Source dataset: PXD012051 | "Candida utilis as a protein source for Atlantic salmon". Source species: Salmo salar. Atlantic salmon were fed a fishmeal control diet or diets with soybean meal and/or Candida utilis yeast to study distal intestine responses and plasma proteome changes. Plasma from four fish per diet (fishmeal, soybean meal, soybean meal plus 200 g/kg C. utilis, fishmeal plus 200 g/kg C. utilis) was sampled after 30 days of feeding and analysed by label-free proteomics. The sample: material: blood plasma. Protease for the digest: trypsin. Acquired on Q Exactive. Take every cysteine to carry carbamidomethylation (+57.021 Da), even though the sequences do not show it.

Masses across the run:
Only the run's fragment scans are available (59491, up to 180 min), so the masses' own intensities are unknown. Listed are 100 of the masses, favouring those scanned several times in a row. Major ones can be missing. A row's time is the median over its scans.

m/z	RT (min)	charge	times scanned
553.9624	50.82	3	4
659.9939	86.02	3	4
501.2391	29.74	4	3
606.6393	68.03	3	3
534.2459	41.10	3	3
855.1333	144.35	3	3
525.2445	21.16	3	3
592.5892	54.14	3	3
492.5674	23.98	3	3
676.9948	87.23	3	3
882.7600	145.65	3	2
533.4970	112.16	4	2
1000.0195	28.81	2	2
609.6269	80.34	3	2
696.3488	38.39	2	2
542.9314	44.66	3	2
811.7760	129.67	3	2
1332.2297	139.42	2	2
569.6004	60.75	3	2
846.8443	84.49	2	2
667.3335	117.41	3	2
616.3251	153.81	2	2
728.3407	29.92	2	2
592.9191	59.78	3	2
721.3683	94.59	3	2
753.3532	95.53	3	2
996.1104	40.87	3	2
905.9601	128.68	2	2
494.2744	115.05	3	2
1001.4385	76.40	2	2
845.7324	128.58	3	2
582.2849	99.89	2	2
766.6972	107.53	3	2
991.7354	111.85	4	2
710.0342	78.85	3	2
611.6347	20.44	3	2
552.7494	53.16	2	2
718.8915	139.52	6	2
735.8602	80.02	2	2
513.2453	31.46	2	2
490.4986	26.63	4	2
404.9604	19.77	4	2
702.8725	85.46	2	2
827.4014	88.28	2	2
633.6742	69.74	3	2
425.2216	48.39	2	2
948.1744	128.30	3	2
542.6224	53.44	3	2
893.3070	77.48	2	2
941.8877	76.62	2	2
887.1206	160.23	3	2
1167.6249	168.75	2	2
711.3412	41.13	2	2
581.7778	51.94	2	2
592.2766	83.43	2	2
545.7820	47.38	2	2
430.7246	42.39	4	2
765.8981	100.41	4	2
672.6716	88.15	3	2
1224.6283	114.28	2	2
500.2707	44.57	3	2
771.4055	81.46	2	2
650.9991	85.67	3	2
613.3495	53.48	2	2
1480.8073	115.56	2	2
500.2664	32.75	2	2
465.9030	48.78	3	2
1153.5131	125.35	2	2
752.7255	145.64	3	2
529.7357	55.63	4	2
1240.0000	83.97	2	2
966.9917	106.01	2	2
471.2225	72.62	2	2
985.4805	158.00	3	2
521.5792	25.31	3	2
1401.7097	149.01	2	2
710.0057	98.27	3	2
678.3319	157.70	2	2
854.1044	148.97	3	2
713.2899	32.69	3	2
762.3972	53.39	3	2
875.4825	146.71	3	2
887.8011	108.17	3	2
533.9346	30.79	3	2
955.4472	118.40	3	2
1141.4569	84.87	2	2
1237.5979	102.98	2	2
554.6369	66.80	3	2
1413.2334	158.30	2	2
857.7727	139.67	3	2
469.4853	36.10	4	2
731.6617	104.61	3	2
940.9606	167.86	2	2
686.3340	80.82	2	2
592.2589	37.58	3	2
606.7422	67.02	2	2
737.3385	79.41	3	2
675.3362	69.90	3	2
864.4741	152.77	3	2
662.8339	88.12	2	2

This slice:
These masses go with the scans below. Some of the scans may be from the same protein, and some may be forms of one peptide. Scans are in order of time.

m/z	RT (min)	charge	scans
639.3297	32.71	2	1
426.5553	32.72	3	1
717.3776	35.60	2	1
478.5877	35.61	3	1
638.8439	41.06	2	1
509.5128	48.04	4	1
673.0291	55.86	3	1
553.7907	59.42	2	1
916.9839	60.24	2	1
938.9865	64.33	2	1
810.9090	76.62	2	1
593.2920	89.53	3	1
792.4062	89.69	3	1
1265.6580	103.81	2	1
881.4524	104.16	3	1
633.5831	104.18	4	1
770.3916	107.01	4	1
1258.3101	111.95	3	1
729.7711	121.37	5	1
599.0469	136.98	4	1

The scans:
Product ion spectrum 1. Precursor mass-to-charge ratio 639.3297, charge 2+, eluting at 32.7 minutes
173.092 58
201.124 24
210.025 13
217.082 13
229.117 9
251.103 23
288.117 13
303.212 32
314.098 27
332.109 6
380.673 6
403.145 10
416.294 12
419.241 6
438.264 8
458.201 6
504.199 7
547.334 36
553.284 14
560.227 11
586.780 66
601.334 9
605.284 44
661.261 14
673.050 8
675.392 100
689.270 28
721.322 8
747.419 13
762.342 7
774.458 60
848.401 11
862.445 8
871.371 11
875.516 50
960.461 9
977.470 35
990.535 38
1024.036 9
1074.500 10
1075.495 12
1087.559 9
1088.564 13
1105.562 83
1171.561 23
Match: TADDTVQMIRK - very strong
From: Apolipoprotein A-IV (APOA4, B5X8U6)
Explained peaks: 303.212 is y2, 416.294 is y3, 547.334 is y4, 675.392 is y5, 774.458 is y6, 875.516 is y7, 438.264 is y7 2+, 990.535 is y8, 1105.562 is y9, 553.284 is y9 2+, 173.092 is b2, 288.117 is b3, 403.145 is b4, 504.199 is b5, 1087.559 is y9-H2O, 201.124 is internal-TV, 217.082 is internal-DT, 314.098 is internal-DDT-H2O, 332.109 is internal-DDT

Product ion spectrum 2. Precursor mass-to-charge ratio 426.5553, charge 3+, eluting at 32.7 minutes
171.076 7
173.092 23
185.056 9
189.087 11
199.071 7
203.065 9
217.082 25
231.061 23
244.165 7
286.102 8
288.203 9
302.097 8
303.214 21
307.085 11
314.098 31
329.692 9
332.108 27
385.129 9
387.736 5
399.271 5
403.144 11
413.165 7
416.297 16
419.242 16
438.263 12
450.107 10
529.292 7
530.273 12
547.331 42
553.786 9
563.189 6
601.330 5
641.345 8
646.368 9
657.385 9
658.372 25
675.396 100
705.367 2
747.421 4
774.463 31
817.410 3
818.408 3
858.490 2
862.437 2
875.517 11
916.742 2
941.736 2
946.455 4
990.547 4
The same neutral mass as scan 1, at another charge and at about the same time. Shared peaks include that scan's y2, y3, y4, y5, y6, y7, y7 2+ and y8.
Match: TADDTVQMIRK - very strong
From: Apolipoprotein A-IV (APOA4, B5X8U6)
Explained peaks: 303.214 is y2, 416.297 is y3, 547.331 is y4, 675.396 is y5, 774.463 is y6, 387.736 is y6 2+, 875.517 is y7, 438.263 is y7 2+, 990.547 is y8, 173.092 is b2, 403.144 is b4, 399.271 is y3-NH3, 658.372 is y5-NH3, 329.692 is y5-NH3 2+, 858.490 is y7-NH3, 385.129 is b4-H2O, 189.087 is internal-DT-CO, 199.071 is internal-DT-H2O, 203.065 is internal-DD-CO, 217.082 is internal-DT, 231.061 is internal-DD, 302.097 is internal-ADD, 314.098 is internal-DDT-H2O, 332.108 is internal-DDT, 529.292 is internal-QMIR

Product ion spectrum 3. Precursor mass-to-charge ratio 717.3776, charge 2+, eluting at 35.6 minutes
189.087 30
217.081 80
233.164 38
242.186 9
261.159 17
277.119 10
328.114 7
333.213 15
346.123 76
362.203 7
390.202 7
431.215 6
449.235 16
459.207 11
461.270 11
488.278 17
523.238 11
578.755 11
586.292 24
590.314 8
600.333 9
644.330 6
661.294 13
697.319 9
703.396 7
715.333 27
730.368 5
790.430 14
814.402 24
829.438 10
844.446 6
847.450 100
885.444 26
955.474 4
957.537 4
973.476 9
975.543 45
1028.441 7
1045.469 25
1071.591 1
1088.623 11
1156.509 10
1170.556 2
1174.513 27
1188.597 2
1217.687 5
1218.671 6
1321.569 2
Match: SEELKGSLEQSVK - very strong
From: Apolipoprotein A-IV (APOA4, B5X8U6)
Explained peaks: 333.213 is y3, 461.270 is y4, 590.314 is y5, 703.396 is y6, 790.430 is y7, 847.450 is y8, 975.543 is y9, 488.278 is y9 2+, 1088.623 is y10, 1217.687 is y11, 217.081 is b2, 346.123 is b3, 459.207 is b4, 644.330 is b6, 844.446 is b8, 973.476 is b9, 829.438 is y8-H2O, 957.537 is y9-H2O, 1071.591 is y10-NH3, 600.333 is y11-H2O 2+, 328.114 is b3-H2O, 955.474 is b9-H2O, 1170.556 is b11-H2O, 189.087 is a2, 431.215 is a4, 242.186 is internal-LK
Another precursor seems to contribute: IFECAVEHSAGSK [z=2] - 261.159 is b2, 362.203 is y4, 390.202 is b3, 449.235 is y5, 586.292 is y6, 715.333 is y7, 814.402 is y8, 885.444 is y9, 1045.469 is y10, 1174.513 is y11

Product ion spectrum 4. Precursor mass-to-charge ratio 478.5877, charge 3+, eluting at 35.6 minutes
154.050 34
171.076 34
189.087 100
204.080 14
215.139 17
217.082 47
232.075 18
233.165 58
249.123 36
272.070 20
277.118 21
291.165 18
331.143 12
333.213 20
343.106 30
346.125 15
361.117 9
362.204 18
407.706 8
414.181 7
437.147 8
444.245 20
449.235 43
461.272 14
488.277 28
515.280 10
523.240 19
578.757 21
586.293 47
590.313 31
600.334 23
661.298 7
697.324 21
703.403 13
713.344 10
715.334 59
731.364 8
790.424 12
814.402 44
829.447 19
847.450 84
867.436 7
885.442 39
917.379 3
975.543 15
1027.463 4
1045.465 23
The same neutral mass as scan 3, at another charge and at about the same time. The peaks in common include scan 3's y3, y4, y5, y6, y7, y8, y9 and y9 2+.
Match: SEELKGSLEQSVK - very strong
From: Apolipoprotein A-IV (APOA4, B5X8U6)
Explained peaks: 333.213 is y3, 461.272 is y4, 590.313 is y5, 703.403 is y6, 790.424 is y7, 847.450 is y8, 975.543 is y9, 488.277 is y9 2+, 217.082 is b2, 346.125 is b3, 731.364 is b7, 444.245 is y4-NH3, 829.447 is y8-H2O, 600.334 is y11-H2O 2+, 713.344 is b7-H2O, 189.087 is a2
Another precursor seems to contribute: IFECAVEHSAGSK [z=3] - 291.165 is y3, 362.204 is y4, 449.235 is y5, 586.293 is y6, 715.334 is y7, 814.402 is y8, 885.442 is y9, 1045.465 is y10

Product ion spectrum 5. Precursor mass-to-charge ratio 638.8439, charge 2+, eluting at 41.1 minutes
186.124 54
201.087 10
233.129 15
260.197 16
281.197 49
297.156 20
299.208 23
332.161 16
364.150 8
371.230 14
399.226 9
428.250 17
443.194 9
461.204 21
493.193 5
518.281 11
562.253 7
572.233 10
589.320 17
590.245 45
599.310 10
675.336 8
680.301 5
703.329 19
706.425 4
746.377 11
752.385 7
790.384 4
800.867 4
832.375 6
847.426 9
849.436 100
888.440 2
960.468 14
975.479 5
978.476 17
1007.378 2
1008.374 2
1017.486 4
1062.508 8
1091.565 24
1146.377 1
Match: GKLEPYAEEIK - very strong
From: Apolipoprotein A-IV (APOA4, B5X8U6)
Explained peaks: 260.197 is y2, 518.281 is y4, 589.320 is y5, 752.385 is y6, 849.436 is y7, 978.476 is y8, 1091.565 is y9, 186.124 is b2, 299.208 is b3, 428.250 is b4, 888.440 is b8, 1017.486 is b9, 371.230 is y3-H2O, 960.468 is y8-H2O, 281.197 is b3-H2O, 201.087 is internal-AE, 332.161 is internal-PYA, 364.150 is internal-YAE, 461.204 is internal-EPYA, 493.193 is internal-YAEE, 590.245 is internal-PYAEE, 703.329 is internal-PYAEEI
Another precursor seems to contribute: TDSGATFHVGMR [z=2] - 599.310 is y5, 746.377 is y6, 847.426 is y7, 975.479 is y9

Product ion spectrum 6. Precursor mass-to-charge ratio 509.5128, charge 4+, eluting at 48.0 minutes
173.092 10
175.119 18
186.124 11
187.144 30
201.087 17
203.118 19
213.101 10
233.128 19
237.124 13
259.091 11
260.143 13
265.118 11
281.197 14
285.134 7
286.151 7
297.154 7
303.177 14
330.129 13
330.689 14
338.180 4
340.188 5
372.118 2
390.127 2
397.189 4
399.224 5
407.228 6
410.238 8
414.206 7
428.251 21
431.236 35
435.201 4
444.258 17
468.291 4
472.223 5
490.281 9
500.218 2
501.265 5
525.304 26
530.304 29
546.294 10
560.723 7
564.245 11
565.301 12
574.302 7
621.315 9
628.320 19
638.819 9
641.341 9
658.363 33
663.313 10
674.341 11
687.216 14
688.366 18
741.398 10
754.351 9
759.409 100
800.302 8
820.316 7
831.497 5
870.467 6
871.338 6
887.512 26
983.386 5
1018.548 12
Match: GKLEPYAEEMKTQVQQR - very strong
From: a variant or close relative of Apolipoprotein A-IV (APOA4, B5X8U6)
Explained peaks: 175.119 is y1, 303.177 is y2, 431.236 is y3, 530.304 is y4, 658.363 is y5, 887.512 is y7, 444.258 is y7 2+, 1018.548 is y8, 340.188 is y8 3+, 574.302 is y9 2+, 674.341 is y11 2+, 186.124 is b2, 428.251 is b4, 525.304 is b5, 688.366 is b6, 759.409 is b7, 638.819 is b11 2+, 286.151 is y2-NH3, 414.206 is y3-NH3, 641.341 is y5-NH3, 870.467 is y7-NH3, 501.265 is y8-NH3 2+, 565.301 is y9-H2O 2+, 281.197 is b3-H2O, 410.238 is b4-H2O, 741.398 is b7-H2O, 173.092 is internal-AE-CO, 201.087 is internal-AE, 259.091 is internal-EE, 260.143 is internal-MK, 330.129 is internal-AEE

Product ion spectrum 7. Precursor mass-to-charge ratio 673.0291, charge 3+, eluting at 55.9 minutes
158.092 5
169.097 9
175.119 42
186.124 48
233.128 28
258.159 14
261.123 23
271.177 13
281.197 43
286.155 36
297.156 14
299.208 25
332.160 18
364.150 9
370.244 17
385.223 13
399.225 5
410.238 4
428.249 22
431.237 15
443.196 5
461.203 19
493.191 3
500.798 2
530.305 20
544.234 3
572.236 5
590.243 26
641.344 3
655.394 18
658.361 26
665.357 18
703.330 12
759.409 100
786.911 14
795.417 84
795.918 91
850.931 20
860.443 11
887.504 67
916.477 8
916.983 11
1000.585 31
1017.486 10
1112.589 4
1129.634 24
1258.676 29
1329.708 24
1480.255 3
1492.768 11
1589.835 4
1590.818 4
Relative to scan 5, this peptide measures about 740.39 Da heavier. Shared peaks include scan 5's b2, b3, b4 and b9. Moved by the same mass: scan 5's y2 to 1000.585 (y8 here), y5 to 1329.708 (y11 here), y6 to 1492.768 (y12 here), y7 to 1589.835 (y13 here).
Match: GKLEPYAEEIKTQVQQR - very strong
From: Apolipoprotein A-IV (APOA4, B5X8U6)
Explained peaks: 175.119 is y1, 431.237 is y3, 530.305 is y4, 658.361 is y5, 887.504 is y7, 1000.585 is y8, 500.798 is y8 2+, 1129.634 is y9, 1329.708 is y11, 665.357 is y11 2+, 1492.768 is y12, 1589.835 is y13, 795.417 is y13 2+, 916.477 is y15 2+, 186.124 is b2, 299.208 is b3, 428.249 is b4, 759.409 is b7, 1017.486 is b9, 1258.676 is b11, 158.092 is y1-NH3, 286.155 is y2-NH3, 641.344 is y5-NH3, 1112.589 is y9-NH3, 786.911 is y13-NH3 2+, 850.931 is y14-H2O 2+, 169.097 is b2-NH3, 281.197 is b3-H2O, 410.238 is b4-H2O, 233.128 is internal-PY-CO, 261.123 is internal-PY, 332.160 is internal-PYA, 364.150 is internal-YAE, 461.203 is internal-EPYA, 493.191 is internal-YAEE, 590.243 is internal-PYAEE, 703.330 is internal-PYAEEI, 795.918 is y13 2+ iso1, 916.983 is y15 2+ iso1

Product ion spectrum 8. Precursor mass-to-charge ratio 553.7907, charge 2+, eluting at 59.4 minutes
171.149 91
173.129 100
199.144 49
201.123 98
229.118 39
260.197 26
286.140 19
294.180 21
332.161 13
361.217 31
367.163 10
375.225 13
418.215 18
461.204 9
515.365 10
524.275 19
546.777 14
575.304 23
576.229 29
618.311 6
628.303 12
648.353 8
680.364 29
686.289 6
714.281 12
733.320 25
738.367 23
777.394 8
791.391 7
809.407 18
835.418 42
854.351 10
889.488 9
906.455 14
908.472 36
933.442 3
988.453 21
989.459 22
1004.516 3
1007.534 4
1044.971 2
Match: SLAPYAEDLK - very strong
From: Apolipoprotein A-IV (APOA4, B5X8U6)
Explained peaks: 260.197 is y2, 375.225 is y3, 575.304 is y5, 738.367 is y6, 835.418 is y7, 418.215 is y7 2+, 906.455 is y8, 201.123 is b2, 173.129 is a2, 332.161 is internal-APY, 461.204 is internal-PYAE, 576.229 is internal-PYAED
Another precursor seems to contribute: VVVEGVYDVK [z=2] - 199.144 is b2, 524.275 is y4, 680.364 is y6, 809.407 is y7, 908.472 is y8

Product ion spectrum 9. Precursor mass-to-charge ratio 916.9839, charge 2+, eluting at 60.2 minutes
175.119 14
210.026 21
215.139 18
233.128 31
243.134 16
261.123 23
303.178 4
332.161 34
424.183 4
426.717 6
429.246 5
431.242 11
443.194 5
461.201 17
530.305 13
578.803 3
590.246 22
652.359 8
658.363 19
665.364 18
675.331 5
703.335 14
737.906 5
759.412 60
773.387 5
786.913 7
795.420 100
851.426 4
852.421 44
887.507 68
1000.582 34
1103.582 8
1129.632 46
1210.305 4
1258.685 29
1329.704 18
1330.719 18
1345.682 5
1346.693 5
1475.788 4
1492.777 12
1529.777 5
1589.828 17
Match: LEPYAEEIKTQVQQR isolated at M+1 - very strong
From: Apolipoprotein A-IV (APOA4, B5X8U6)
Explained peaks: 175.119 is y1, 303.178 is y2, 530.305 is y4, 658.363 is y5, 759.412 is y6, 887.507 is y7, 1000.582 is y8, 1129.632 is y9, 1258.685 is y10, 1329.704 is y11, 665.364 is y11 2+, 1492.777 is y12, 1589.828 is y13, 795.420 is y13 2+, 243.134 is b2, 703.335 is b6, 1529.777 is b13, 786.913 is y13-NH3 2+, 851.426 is y14-NH3 2+, 578.803 is b10-H2O 2+, 215.139 is a2, 675.331 is a6, 233.128 is internal-PY-CO, 261.123 is internal-PY, 332.161 is internal-PYA, 461.201 is internal-EPYA, 590.246 is internal-PYAEE, 1330.719 is y11 iso1

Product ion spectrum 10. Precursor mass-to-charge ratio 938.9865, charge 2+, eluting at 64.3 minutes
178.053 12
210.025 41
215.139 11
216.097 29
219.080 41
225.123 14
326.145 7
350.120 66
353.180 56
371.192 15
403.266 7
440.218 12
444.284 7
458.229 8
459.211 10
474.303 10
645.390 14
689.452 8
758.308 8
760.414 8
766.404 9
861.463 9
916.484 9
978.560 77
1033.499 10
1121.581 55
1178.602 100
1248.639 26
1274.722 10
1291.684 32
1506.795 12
Match: ELQSQLGPYTDELKQK - very strong
From: a variant or close relative of Apolipoprotein A-IV (APOA4, B5X8U6)
Explained peaks: 403.266 is y3, 645.390 is y5, 760.414 is y6, 861.463 is y7, 1121.581 is y9, 1178.602 is y10, 1291.684 is y11, 371.192 is b3, 225.123 is b2-H2O, 353.180 is b3-H2O, 440.218 is b4-H2O, 215.139 is a2, 216.097 is internal-QS

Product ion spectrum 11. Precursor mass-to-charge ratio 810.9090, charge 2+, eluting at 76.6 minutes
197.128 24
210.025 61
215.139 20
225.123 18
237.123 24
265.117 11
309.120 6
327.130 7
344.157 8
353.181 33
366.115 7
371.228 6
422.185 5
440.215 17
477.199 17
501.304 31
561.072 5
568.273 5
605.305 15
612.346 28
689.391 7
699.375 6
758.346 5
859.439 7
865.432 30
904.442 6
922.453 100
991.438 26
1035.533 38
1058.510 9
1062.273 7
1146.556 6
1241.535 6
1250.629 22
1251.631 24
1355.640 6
Against scan 10, this peptide measures about 256.15 Da lighter. Moved by the same mass: that scan's y7 to 605.305 (y5 here), y9 to 865.432 (y7 here), y10 to 922.453 (y8 here), y11 to 1035.533 (y9 here).
Match: ELQSQLGPYTDELK - strong
From: a variant or close relative of Apolipoprotein A-IV (APOA4, B5X8U6)
Explained peaks: 605.305 is y5, 865.432 is y7, 922.453 is y8, 1035.533 is y9, 1250.629 is y11, 699.375 is b6, 371.228 is y3-H2O, 904.442 is y8-H2O, 1146.556 is y10-NH3, 225.123 is b2-H2O, 353.181 is b3-H2O, 440.215 is b4-H2O, 568.273 is b5-H2O, 215.139 is a2, 237.123 is internal-YT-CO, 265.117 is internal-YT, 344.157 is internal-QSQ, 477.199 is internal-PYTD, 1251.631 is y11 iso1

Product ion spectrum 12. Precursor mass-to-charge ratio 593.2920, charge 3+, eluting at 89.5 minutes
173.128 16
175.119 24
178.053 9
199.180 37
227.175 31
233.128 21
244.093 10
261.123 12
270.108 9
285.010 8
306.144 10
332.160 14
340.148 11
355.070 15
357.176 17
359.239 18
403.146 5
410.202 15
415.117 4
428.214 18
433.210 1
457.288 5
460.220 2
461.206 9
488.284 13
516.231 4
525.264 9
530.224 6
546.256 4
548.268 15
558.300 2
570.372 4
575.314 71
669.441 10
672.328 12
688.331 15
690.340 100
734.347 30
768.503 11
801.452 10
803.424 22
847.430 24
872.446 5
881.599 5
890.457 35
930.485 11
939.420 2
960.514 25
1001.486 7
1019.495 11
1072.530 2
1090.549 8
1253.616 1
Match: QDLAPYAESLDSEALR - very strong
From: Apolipoprotein A-IV (APOA4, B5X8U6)
Explained peaks: 175.119 is y1, 359.239 is y3, 488.284 is y4, 575.314 is y5, 690.340 is y6, 803.424 is y7, 890.457 is y8, 1019.495 is y9, 244.093 is b2, 357.176 is b3, 428.214 is b4, 525.264 is b5, 688.331 is b6, 672.328 is y6-H2O, 872.446 is y8-H2O, 1001.486 is y9-H2O, 1072.530 is y10-H2O, 340.148 is b3-NH3, 410.202 is b4-H2O, 233.128 is internal-PY-CO, 261.123 is internal-PY, 332.160 is internal-APY, 403.146 is internal-DSEA, 461.206 is internal-PYAE

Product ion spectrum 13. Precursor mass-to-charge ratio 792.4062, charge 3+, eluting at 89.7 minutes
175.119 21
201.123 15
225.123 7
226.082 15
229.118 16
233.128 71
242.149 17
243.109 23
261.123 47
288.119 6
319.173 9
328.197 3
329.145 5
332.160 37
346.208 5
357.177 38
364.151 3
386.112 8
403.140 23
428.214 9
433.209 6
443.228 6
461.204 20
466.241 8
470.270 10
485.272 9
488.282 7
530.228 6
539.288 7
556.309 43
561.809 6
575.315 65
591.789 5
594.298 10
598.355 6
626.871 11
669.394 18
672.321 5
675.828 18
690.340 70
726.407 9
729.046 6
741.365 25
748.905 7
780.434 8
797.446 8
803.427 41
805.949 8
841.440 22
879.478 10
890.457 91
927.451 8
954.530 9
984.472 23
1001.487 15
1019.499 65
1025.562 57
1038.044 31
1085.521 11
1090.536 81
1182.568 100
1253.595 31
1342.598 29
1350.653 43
Relative to scan 12, this peptide measures about 597.34 Da heavier. Recurring here: scan 12's y1, y4, y5, y6, y7, y8 and y9. Moved by the same mass: scan 12's b2 to 841.440 (b7 here), b3 to 954.530 (b8 here), b4 to 1025.562 (b9 here).
Match: VEQLKQDLAPYAESLDSEALR - very strong
From: Apolipoprotein A-IV (APOA4, B5X8U6)
Explained peaks: 175.119 is y1, 488.282 is y4, 575.315 is y5, 690.340 is y6, 803.427 is y7, 890.457 is y8, 1019.499 is y9, 1090.536 is y10, 1253.595 is y11, 1350.653 is y12, 675.828 is y12 2+, 229.118 is b2, 357.177 is b3, 598.355 is b5, 726.407 is b6, 841.440 is b7, 954.530 is b8, 1025.562 is b9, 561.809 is b10 2+, 470.270 is y4-H2O, 1001.487 is y9-H2O, 201.123 is a2, 233.128 is internal-PY-CO, 242.149 is internal-QL, 261.123 is internal-PY, 288.119 is internal-AES, 332.160 is internal-APY, 364.151 is internal-YAE, 428.214 is internal-QDLA, 461.204 is internal-PYAE, 485.272 is internal-LKQD

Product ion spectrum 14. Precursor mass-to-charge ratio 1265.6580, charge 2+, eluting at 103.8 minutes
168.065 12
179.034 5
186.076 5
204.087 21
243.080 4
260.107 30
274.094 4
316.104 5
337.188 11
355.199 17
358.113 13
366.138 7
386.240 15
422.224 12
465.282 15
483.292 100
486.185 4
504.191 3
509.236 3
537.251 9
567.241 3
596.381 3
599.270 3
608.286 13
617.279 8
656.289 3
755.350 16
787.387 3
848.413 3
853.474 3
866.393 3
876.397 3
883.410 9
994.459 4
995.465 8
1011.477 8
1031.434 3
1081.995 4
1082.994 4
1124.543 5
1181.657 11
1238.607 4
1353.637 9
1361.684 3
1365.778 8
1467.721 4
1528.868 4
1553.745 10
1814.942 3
Match: ITESADVASQYAISLQEQLPPAAK - weak or ITESADVASQYAISIQEQLPPAAK - weak
I/L variants: identical fragment masses.
From: Apolipoprotein A-IV (APOA4, B5X8U6)
Explained peaks (first sequence): 386.240 is y4, 483.292 is y5, 596.381 is y6, 853.474 is y8, 1181.657 is y11, 1365.778 is y13, 617.279 is b6, 787.387 is b8, 599.270 is b6-H2O, 337.188 is internal-PPAA

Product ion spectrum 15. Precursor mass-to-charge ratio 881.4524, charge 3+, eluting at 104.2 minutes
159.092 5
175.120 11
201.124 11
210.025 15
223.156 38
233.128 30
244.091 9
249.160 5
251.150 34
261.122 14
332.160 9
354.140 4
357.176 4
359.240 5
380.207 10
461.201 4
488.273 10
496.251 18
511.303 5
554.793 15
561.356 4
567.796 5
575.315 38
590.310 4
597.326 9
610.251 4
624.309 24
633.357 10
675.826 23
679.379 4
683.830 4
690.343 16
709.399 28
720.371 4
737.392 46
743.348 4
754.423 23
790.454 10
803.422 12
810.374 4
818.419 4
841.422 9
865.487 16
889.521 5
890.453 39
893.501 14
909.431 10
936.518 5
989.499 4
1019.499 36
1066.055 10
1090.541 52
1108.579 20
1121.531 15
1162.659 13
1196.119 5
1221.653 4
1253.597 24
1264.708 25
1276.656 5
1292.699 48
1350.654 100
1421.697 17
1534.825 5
Relative to scan 13, this peptide measures about 267.14 Da heavier. Shared peaks include scan 13's y6, y7, y8, y9, y10, y11, y12 and y12 2+. Moved by the same mass: that scan's b2 to 496.251 (b4 here), b3 to 624.309 (b5 here), b5 to 865.487 (b7 here), b7 to 1108.579 (b9 here), b8 to 1221.653 (b10 here).
Match: (pyro)-QRVEQLKQDLAPYAESLDSEALR - very strong
From: Apolipoprotein A-IV (APOA4, B5X8U6)
Explained peaks: 175.120 is y1, 359.240 is y3, 488.273 is y4, 575.315 is y5, 690.343 is y6, 803.422 is y7, 890.453 is y8, 1019.499 is y9, 1090.541 is y10, 1253.597 is y11, 1350.654 is y12, 675.826 is y12 2+, 1421.697 is y13, 496.251 is b4, 624.309 is b5, 737.392 is b6, 865.487 is b7, 1108.579 is b9, 554.793 is b9 2+, 1221.653 is b10, 1292.699 is b11, 720.371 is b6-NH3, 1534.825 is b13-H2O, 709.399 is a6, 1264.708 is a11, 201.124 is internal-SL, 233.128 is internal-PY-CO, 244.091 is internal-QD, 261.122 is internal-PY, 332.160 is internal-APY, 357.176 is internal-VEQ, 461.201 is internal-PYAE

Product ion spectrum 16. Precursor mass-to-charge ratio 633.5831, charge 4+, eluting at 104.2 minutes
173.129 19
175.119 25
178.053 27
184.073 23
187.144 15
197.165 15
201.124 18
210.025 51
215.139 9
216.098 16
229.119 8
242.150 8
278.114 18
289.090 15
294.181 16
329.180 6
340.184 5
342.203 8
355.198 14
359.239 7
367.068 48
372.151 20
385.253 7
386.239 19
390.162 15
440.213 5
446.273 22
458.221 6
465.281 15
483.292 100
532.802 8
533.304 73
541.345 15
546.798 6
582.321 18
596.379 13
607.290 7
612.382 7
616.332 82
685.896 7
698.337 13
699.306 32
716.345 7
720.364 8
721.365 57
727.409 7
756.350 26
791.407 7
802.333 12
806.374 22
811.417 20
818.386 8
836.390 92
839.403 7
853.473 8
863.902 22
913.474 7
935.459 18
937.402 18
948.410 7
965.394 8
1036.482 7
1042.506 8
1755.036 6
Match: ITESADVASQYAISLQEQLPPAAK isolated at M+1 - weak or ITESADVASQYAISIQEQLPPAAK isolated at M+1 - weak
I/L variants: identical fragment masses.
From: Apolipoprotein A-IV (APOA4, B5X8U6)
Explained peaks (first sequence): 386.239 is y4, 483.292 is y5, 242.150 is y5 2+, 596.379 is y6, 853.473 is y8, 215.139 is b2, 716.345 is b7, 201.124 is y2-NH3, 582.321 is y11-H2O 2+, 698.337 is b7-H2O, 187.144 is a2

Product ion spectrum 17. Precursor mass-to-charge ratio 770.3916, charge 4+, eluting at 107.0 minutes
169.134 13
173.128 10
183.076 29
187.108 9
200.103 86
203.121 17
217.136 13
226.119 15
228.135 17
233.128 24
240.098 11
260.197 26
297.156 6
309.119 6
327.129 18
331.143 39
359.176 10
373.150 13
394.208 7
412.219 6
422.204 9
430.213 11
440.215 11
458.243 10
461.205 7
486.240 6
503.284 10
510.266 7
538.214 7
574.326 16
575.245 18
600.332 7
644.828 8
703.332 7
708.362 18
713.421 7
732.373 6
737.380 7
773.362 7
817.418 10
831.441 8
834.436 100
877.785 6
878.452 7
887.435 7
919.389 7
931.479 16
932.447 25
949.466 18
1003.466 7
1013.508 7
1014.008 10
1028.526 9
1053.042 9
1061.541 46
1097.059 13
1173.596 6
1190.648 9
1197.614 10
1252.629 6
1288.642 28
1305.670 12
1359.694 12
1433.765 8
Match: AQMVQQSLAPYAEDLKDKLDPYAQDLK - very strong
From: Apolipoprotein A-IV (APOA4, B5X8U6)
Explained peaks: 260.197 is y2, 503.284 is y4, 574.326 is y5, 737.380 is y6, 834.436 is y7, 949.466 is y8, 1190.648 is y10, 1305.670 is y11, 1433.765 is y12, 831.441 is y14 2+, 931.479 is y16 2+, 1061.541 is y18 2+, 1097.059 is y19 2+, 200.103 is b2, 331.143 is b3, 430.213 is b4, 773.362 is b7, 1288.642 is b12, 817.418 is y7-NH3, 932.447 is y8-NH3, 644.828 is y11-NH3 2+, 1252.629 is y22-NH3 2+, 183.076 is b2-NH3, 878.452 is b16-H2O 2+, 228.135 is internal-VQ, 359.176 is internal-QMV, 461.205 is internal-PYAE, 575.245 is internal-PYAQD

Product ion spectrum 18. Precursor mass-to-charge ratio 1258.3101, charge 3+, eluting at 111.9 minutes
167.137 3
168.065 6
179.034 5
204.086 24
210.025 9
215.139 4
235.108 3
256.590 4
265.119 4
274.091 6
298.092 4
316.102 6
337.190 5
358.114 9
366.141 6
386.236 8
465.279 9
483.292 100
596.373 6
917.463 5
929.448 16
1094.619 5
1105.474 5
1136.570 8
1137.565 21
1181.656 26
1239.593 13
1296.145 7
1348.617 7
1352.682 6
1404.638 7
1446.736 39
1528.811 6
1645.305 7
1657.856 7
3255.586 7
Match: KSQLGQDVNDRITESADVASQ(deam)YAISLQEQLPPAAK isolated at M+1 - moderate
From: Apolipoprotein A-IV (APOA4, B5X8U6), if the peptide is right
Explained peaks: 386.236 is y4, 483.292 is y5, 596.373 is y6, 1094.619 is y10, 1181.656 is y11, 1528.811 is y14, 1657.856 is y15, 929.448 is b17 2+, 1239.593 is b23 2+, 1296.145 is b24 2+, 1645.305 is b30 2+, 215.139 is internal-IT, 235.108 is internal-YA

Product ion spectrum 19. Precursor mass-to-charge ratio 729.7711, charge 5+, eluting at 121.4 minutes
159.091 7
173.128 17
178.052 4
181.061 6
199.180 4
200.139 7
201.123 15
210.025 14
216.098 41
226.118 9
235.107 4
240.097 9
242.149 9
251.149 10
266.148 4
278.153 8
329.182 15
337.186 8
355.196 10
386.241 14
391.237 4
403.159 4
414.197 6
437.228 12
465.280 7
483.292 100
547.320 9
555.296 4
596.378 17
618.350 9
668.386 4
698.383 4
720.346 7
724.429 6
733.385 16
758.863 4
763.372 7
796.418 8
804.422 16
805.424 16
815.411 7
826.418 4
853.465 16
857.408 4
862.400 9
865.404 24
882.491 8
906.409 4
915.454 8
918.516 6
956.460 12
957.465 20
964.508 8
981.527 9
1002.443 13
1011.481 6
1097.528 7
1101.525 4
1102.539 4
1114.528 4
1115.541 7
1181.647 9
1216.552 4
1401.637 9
Match: SQLGQDVNDRITESADVASQYAISLQEQLPPAAK isolated at M+2 - weak or SQLGQDVNDRITESADVASQYAISIQEQLPPAAK isolated at M+2 - weak
I/L variants: identical fragment masses.
From: Apolipoprotein A-IV (APOA4, B5X8U6)
Explained peaks (first sequence): 386.241 is y4, 483.292 is y5, 242.149 is y5 2+, 596.378 is y6, 724.429 is y7, 853.465 is y8, 981.527 is y9, 1181.647 is y11, 216.098 is b2, 329.182 is b3, 865.404 is b16 2+, 200.139 is y2-H2O, 201.123 is y2-NH3, 964.508 is y9-NH3, 720.346 is b13-NH3 2+, 763.372 is b14-H2O 2+, 906.409 is b17-NH3 2+, 235.107 is internal-YA, 266.148 is internal-PPA, 337.186 is internal-PPAA, 414.197 is internal-LGQD

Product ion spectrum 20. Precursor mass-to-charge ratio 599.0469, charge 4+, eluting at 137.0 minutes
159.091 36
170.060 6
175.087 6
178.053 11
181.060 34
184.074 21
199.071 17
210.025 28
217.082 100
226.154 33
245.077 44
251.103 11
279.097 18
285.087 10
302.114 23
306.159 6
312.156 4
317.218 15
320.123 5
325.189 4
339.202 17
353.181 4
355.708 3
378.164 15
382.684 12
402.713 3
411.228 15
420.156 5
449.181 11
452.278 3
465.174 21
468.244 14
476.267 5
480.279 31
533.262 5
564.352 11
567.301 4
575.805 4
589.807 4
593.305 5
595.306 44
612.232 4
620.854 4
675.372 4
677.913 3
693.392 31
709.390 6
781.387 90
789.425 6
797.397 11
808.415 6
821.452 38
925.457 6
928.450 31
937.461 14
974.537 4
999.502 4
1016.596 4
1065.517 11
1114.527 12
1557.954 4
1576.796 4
Match: DEPKPQLEQLTDAFWDYVAK - very strong
From: Apolipoprotein A-IV (APOA4, B5X8U6)
Explained peaks: 317.218 is y3, 480.279 is y4, 595.306 is y5, 781.387 is y6, 928.450 is y7, 999.502 is y8, 1114.527 is y9, 245.077 is b2, 808.415 is b7, 937.461 is b8, 1065.517 is b9, 533.262 is b9 2+, 589.807 is b10 2+, 382.684 is y6-NH3 2+, 217.082 is a2, 226.154 is internal-PK, 251.103 is internal-DY-CO, 279.097 is internal-DY, 302.114 is internal-WD, 339.202 is internal-PQL, 378.164 is internal-DYV, 449.181 is internal-FWD, 465.174 is internal-WDY, 468.244 is internal-PQLE, 564.352 is internal-PKPQL, 693.392 is internal-PKPQLE, 709.390 is internal-PQLEQL, 159.091 is imm. W

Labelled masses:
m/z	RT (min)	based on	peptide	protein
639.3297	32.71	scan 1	TADDTVQMIRK	APOA4
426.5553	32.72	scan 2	TADDTVQMIRK	APOA4
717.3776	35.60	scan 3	SEELKGSLEQSVK	APOA4
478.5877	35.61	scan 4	SEELKGSLEQSVK	APOA4
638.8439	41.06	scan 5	GKLEPYAEEIK	APOA4
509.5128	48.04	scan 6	GKLEPYAEEMKTQVQQR	a variant or close relative of APOA4
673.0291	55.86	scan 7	GKLEPYAEEIKTQVQQR	APOA4
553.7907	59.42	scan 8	SLAPYAEDLK	APOA4
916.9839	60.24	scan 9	LEPYAEEIKTQVQQR isolated at M+1	APOA4
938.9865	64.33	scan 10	ELQSQLGPYTDELKQK	a variant or close relative of APOA4
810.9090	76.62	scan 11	ELQSQLGPYTDELK	a variant or close relative of APOA4
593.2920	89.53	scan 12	QDLAPYAESLDSEALR	APOA4
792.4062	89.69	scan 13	VEQLKQDLAPYAESLDSEALR	APOA4
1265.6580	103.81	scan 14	ITESADVASQYAISLQEQLPPAAK (I or L uncertain)	APOA4
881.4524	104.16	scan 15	(pyro)-QRVEQLKQDLAPYAESLDSEALR	APOA4
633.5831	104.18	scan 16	ITESADVASQYAISLQEQLPPAAK isolated at M+1 (I or L uncertain)	APOA4
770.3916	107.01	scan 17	AQMVQQSLAPYAEDLKDKLDPYAQDLK	APOA4
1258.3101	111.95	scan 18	KSQLGQDVNDRITESADVASQ(deam)YAISLQEQLPPAAK isolated at M+1 (uncertain)	APOA4, if the peptide is right
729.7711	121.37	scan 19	SQLGQDVNDRITESADVASQYAISLQEQLPPAAK isolated at M+2 (I or L uncertain)	APOA4
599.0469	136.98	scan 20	DEPKPQLEQLTDAFWDYVAK	APOA4

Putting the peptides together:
- Scans 1, 2, 3, 4, 5, 6, 7, 8, 9, 10, 11, 12, 13, 14, 15, 16, 17, 19 and 20: 16 peptides of Apolipoprotein A-IV (APOA4, B5X8U6) or of its close relatives. Scan 18 may belong here too.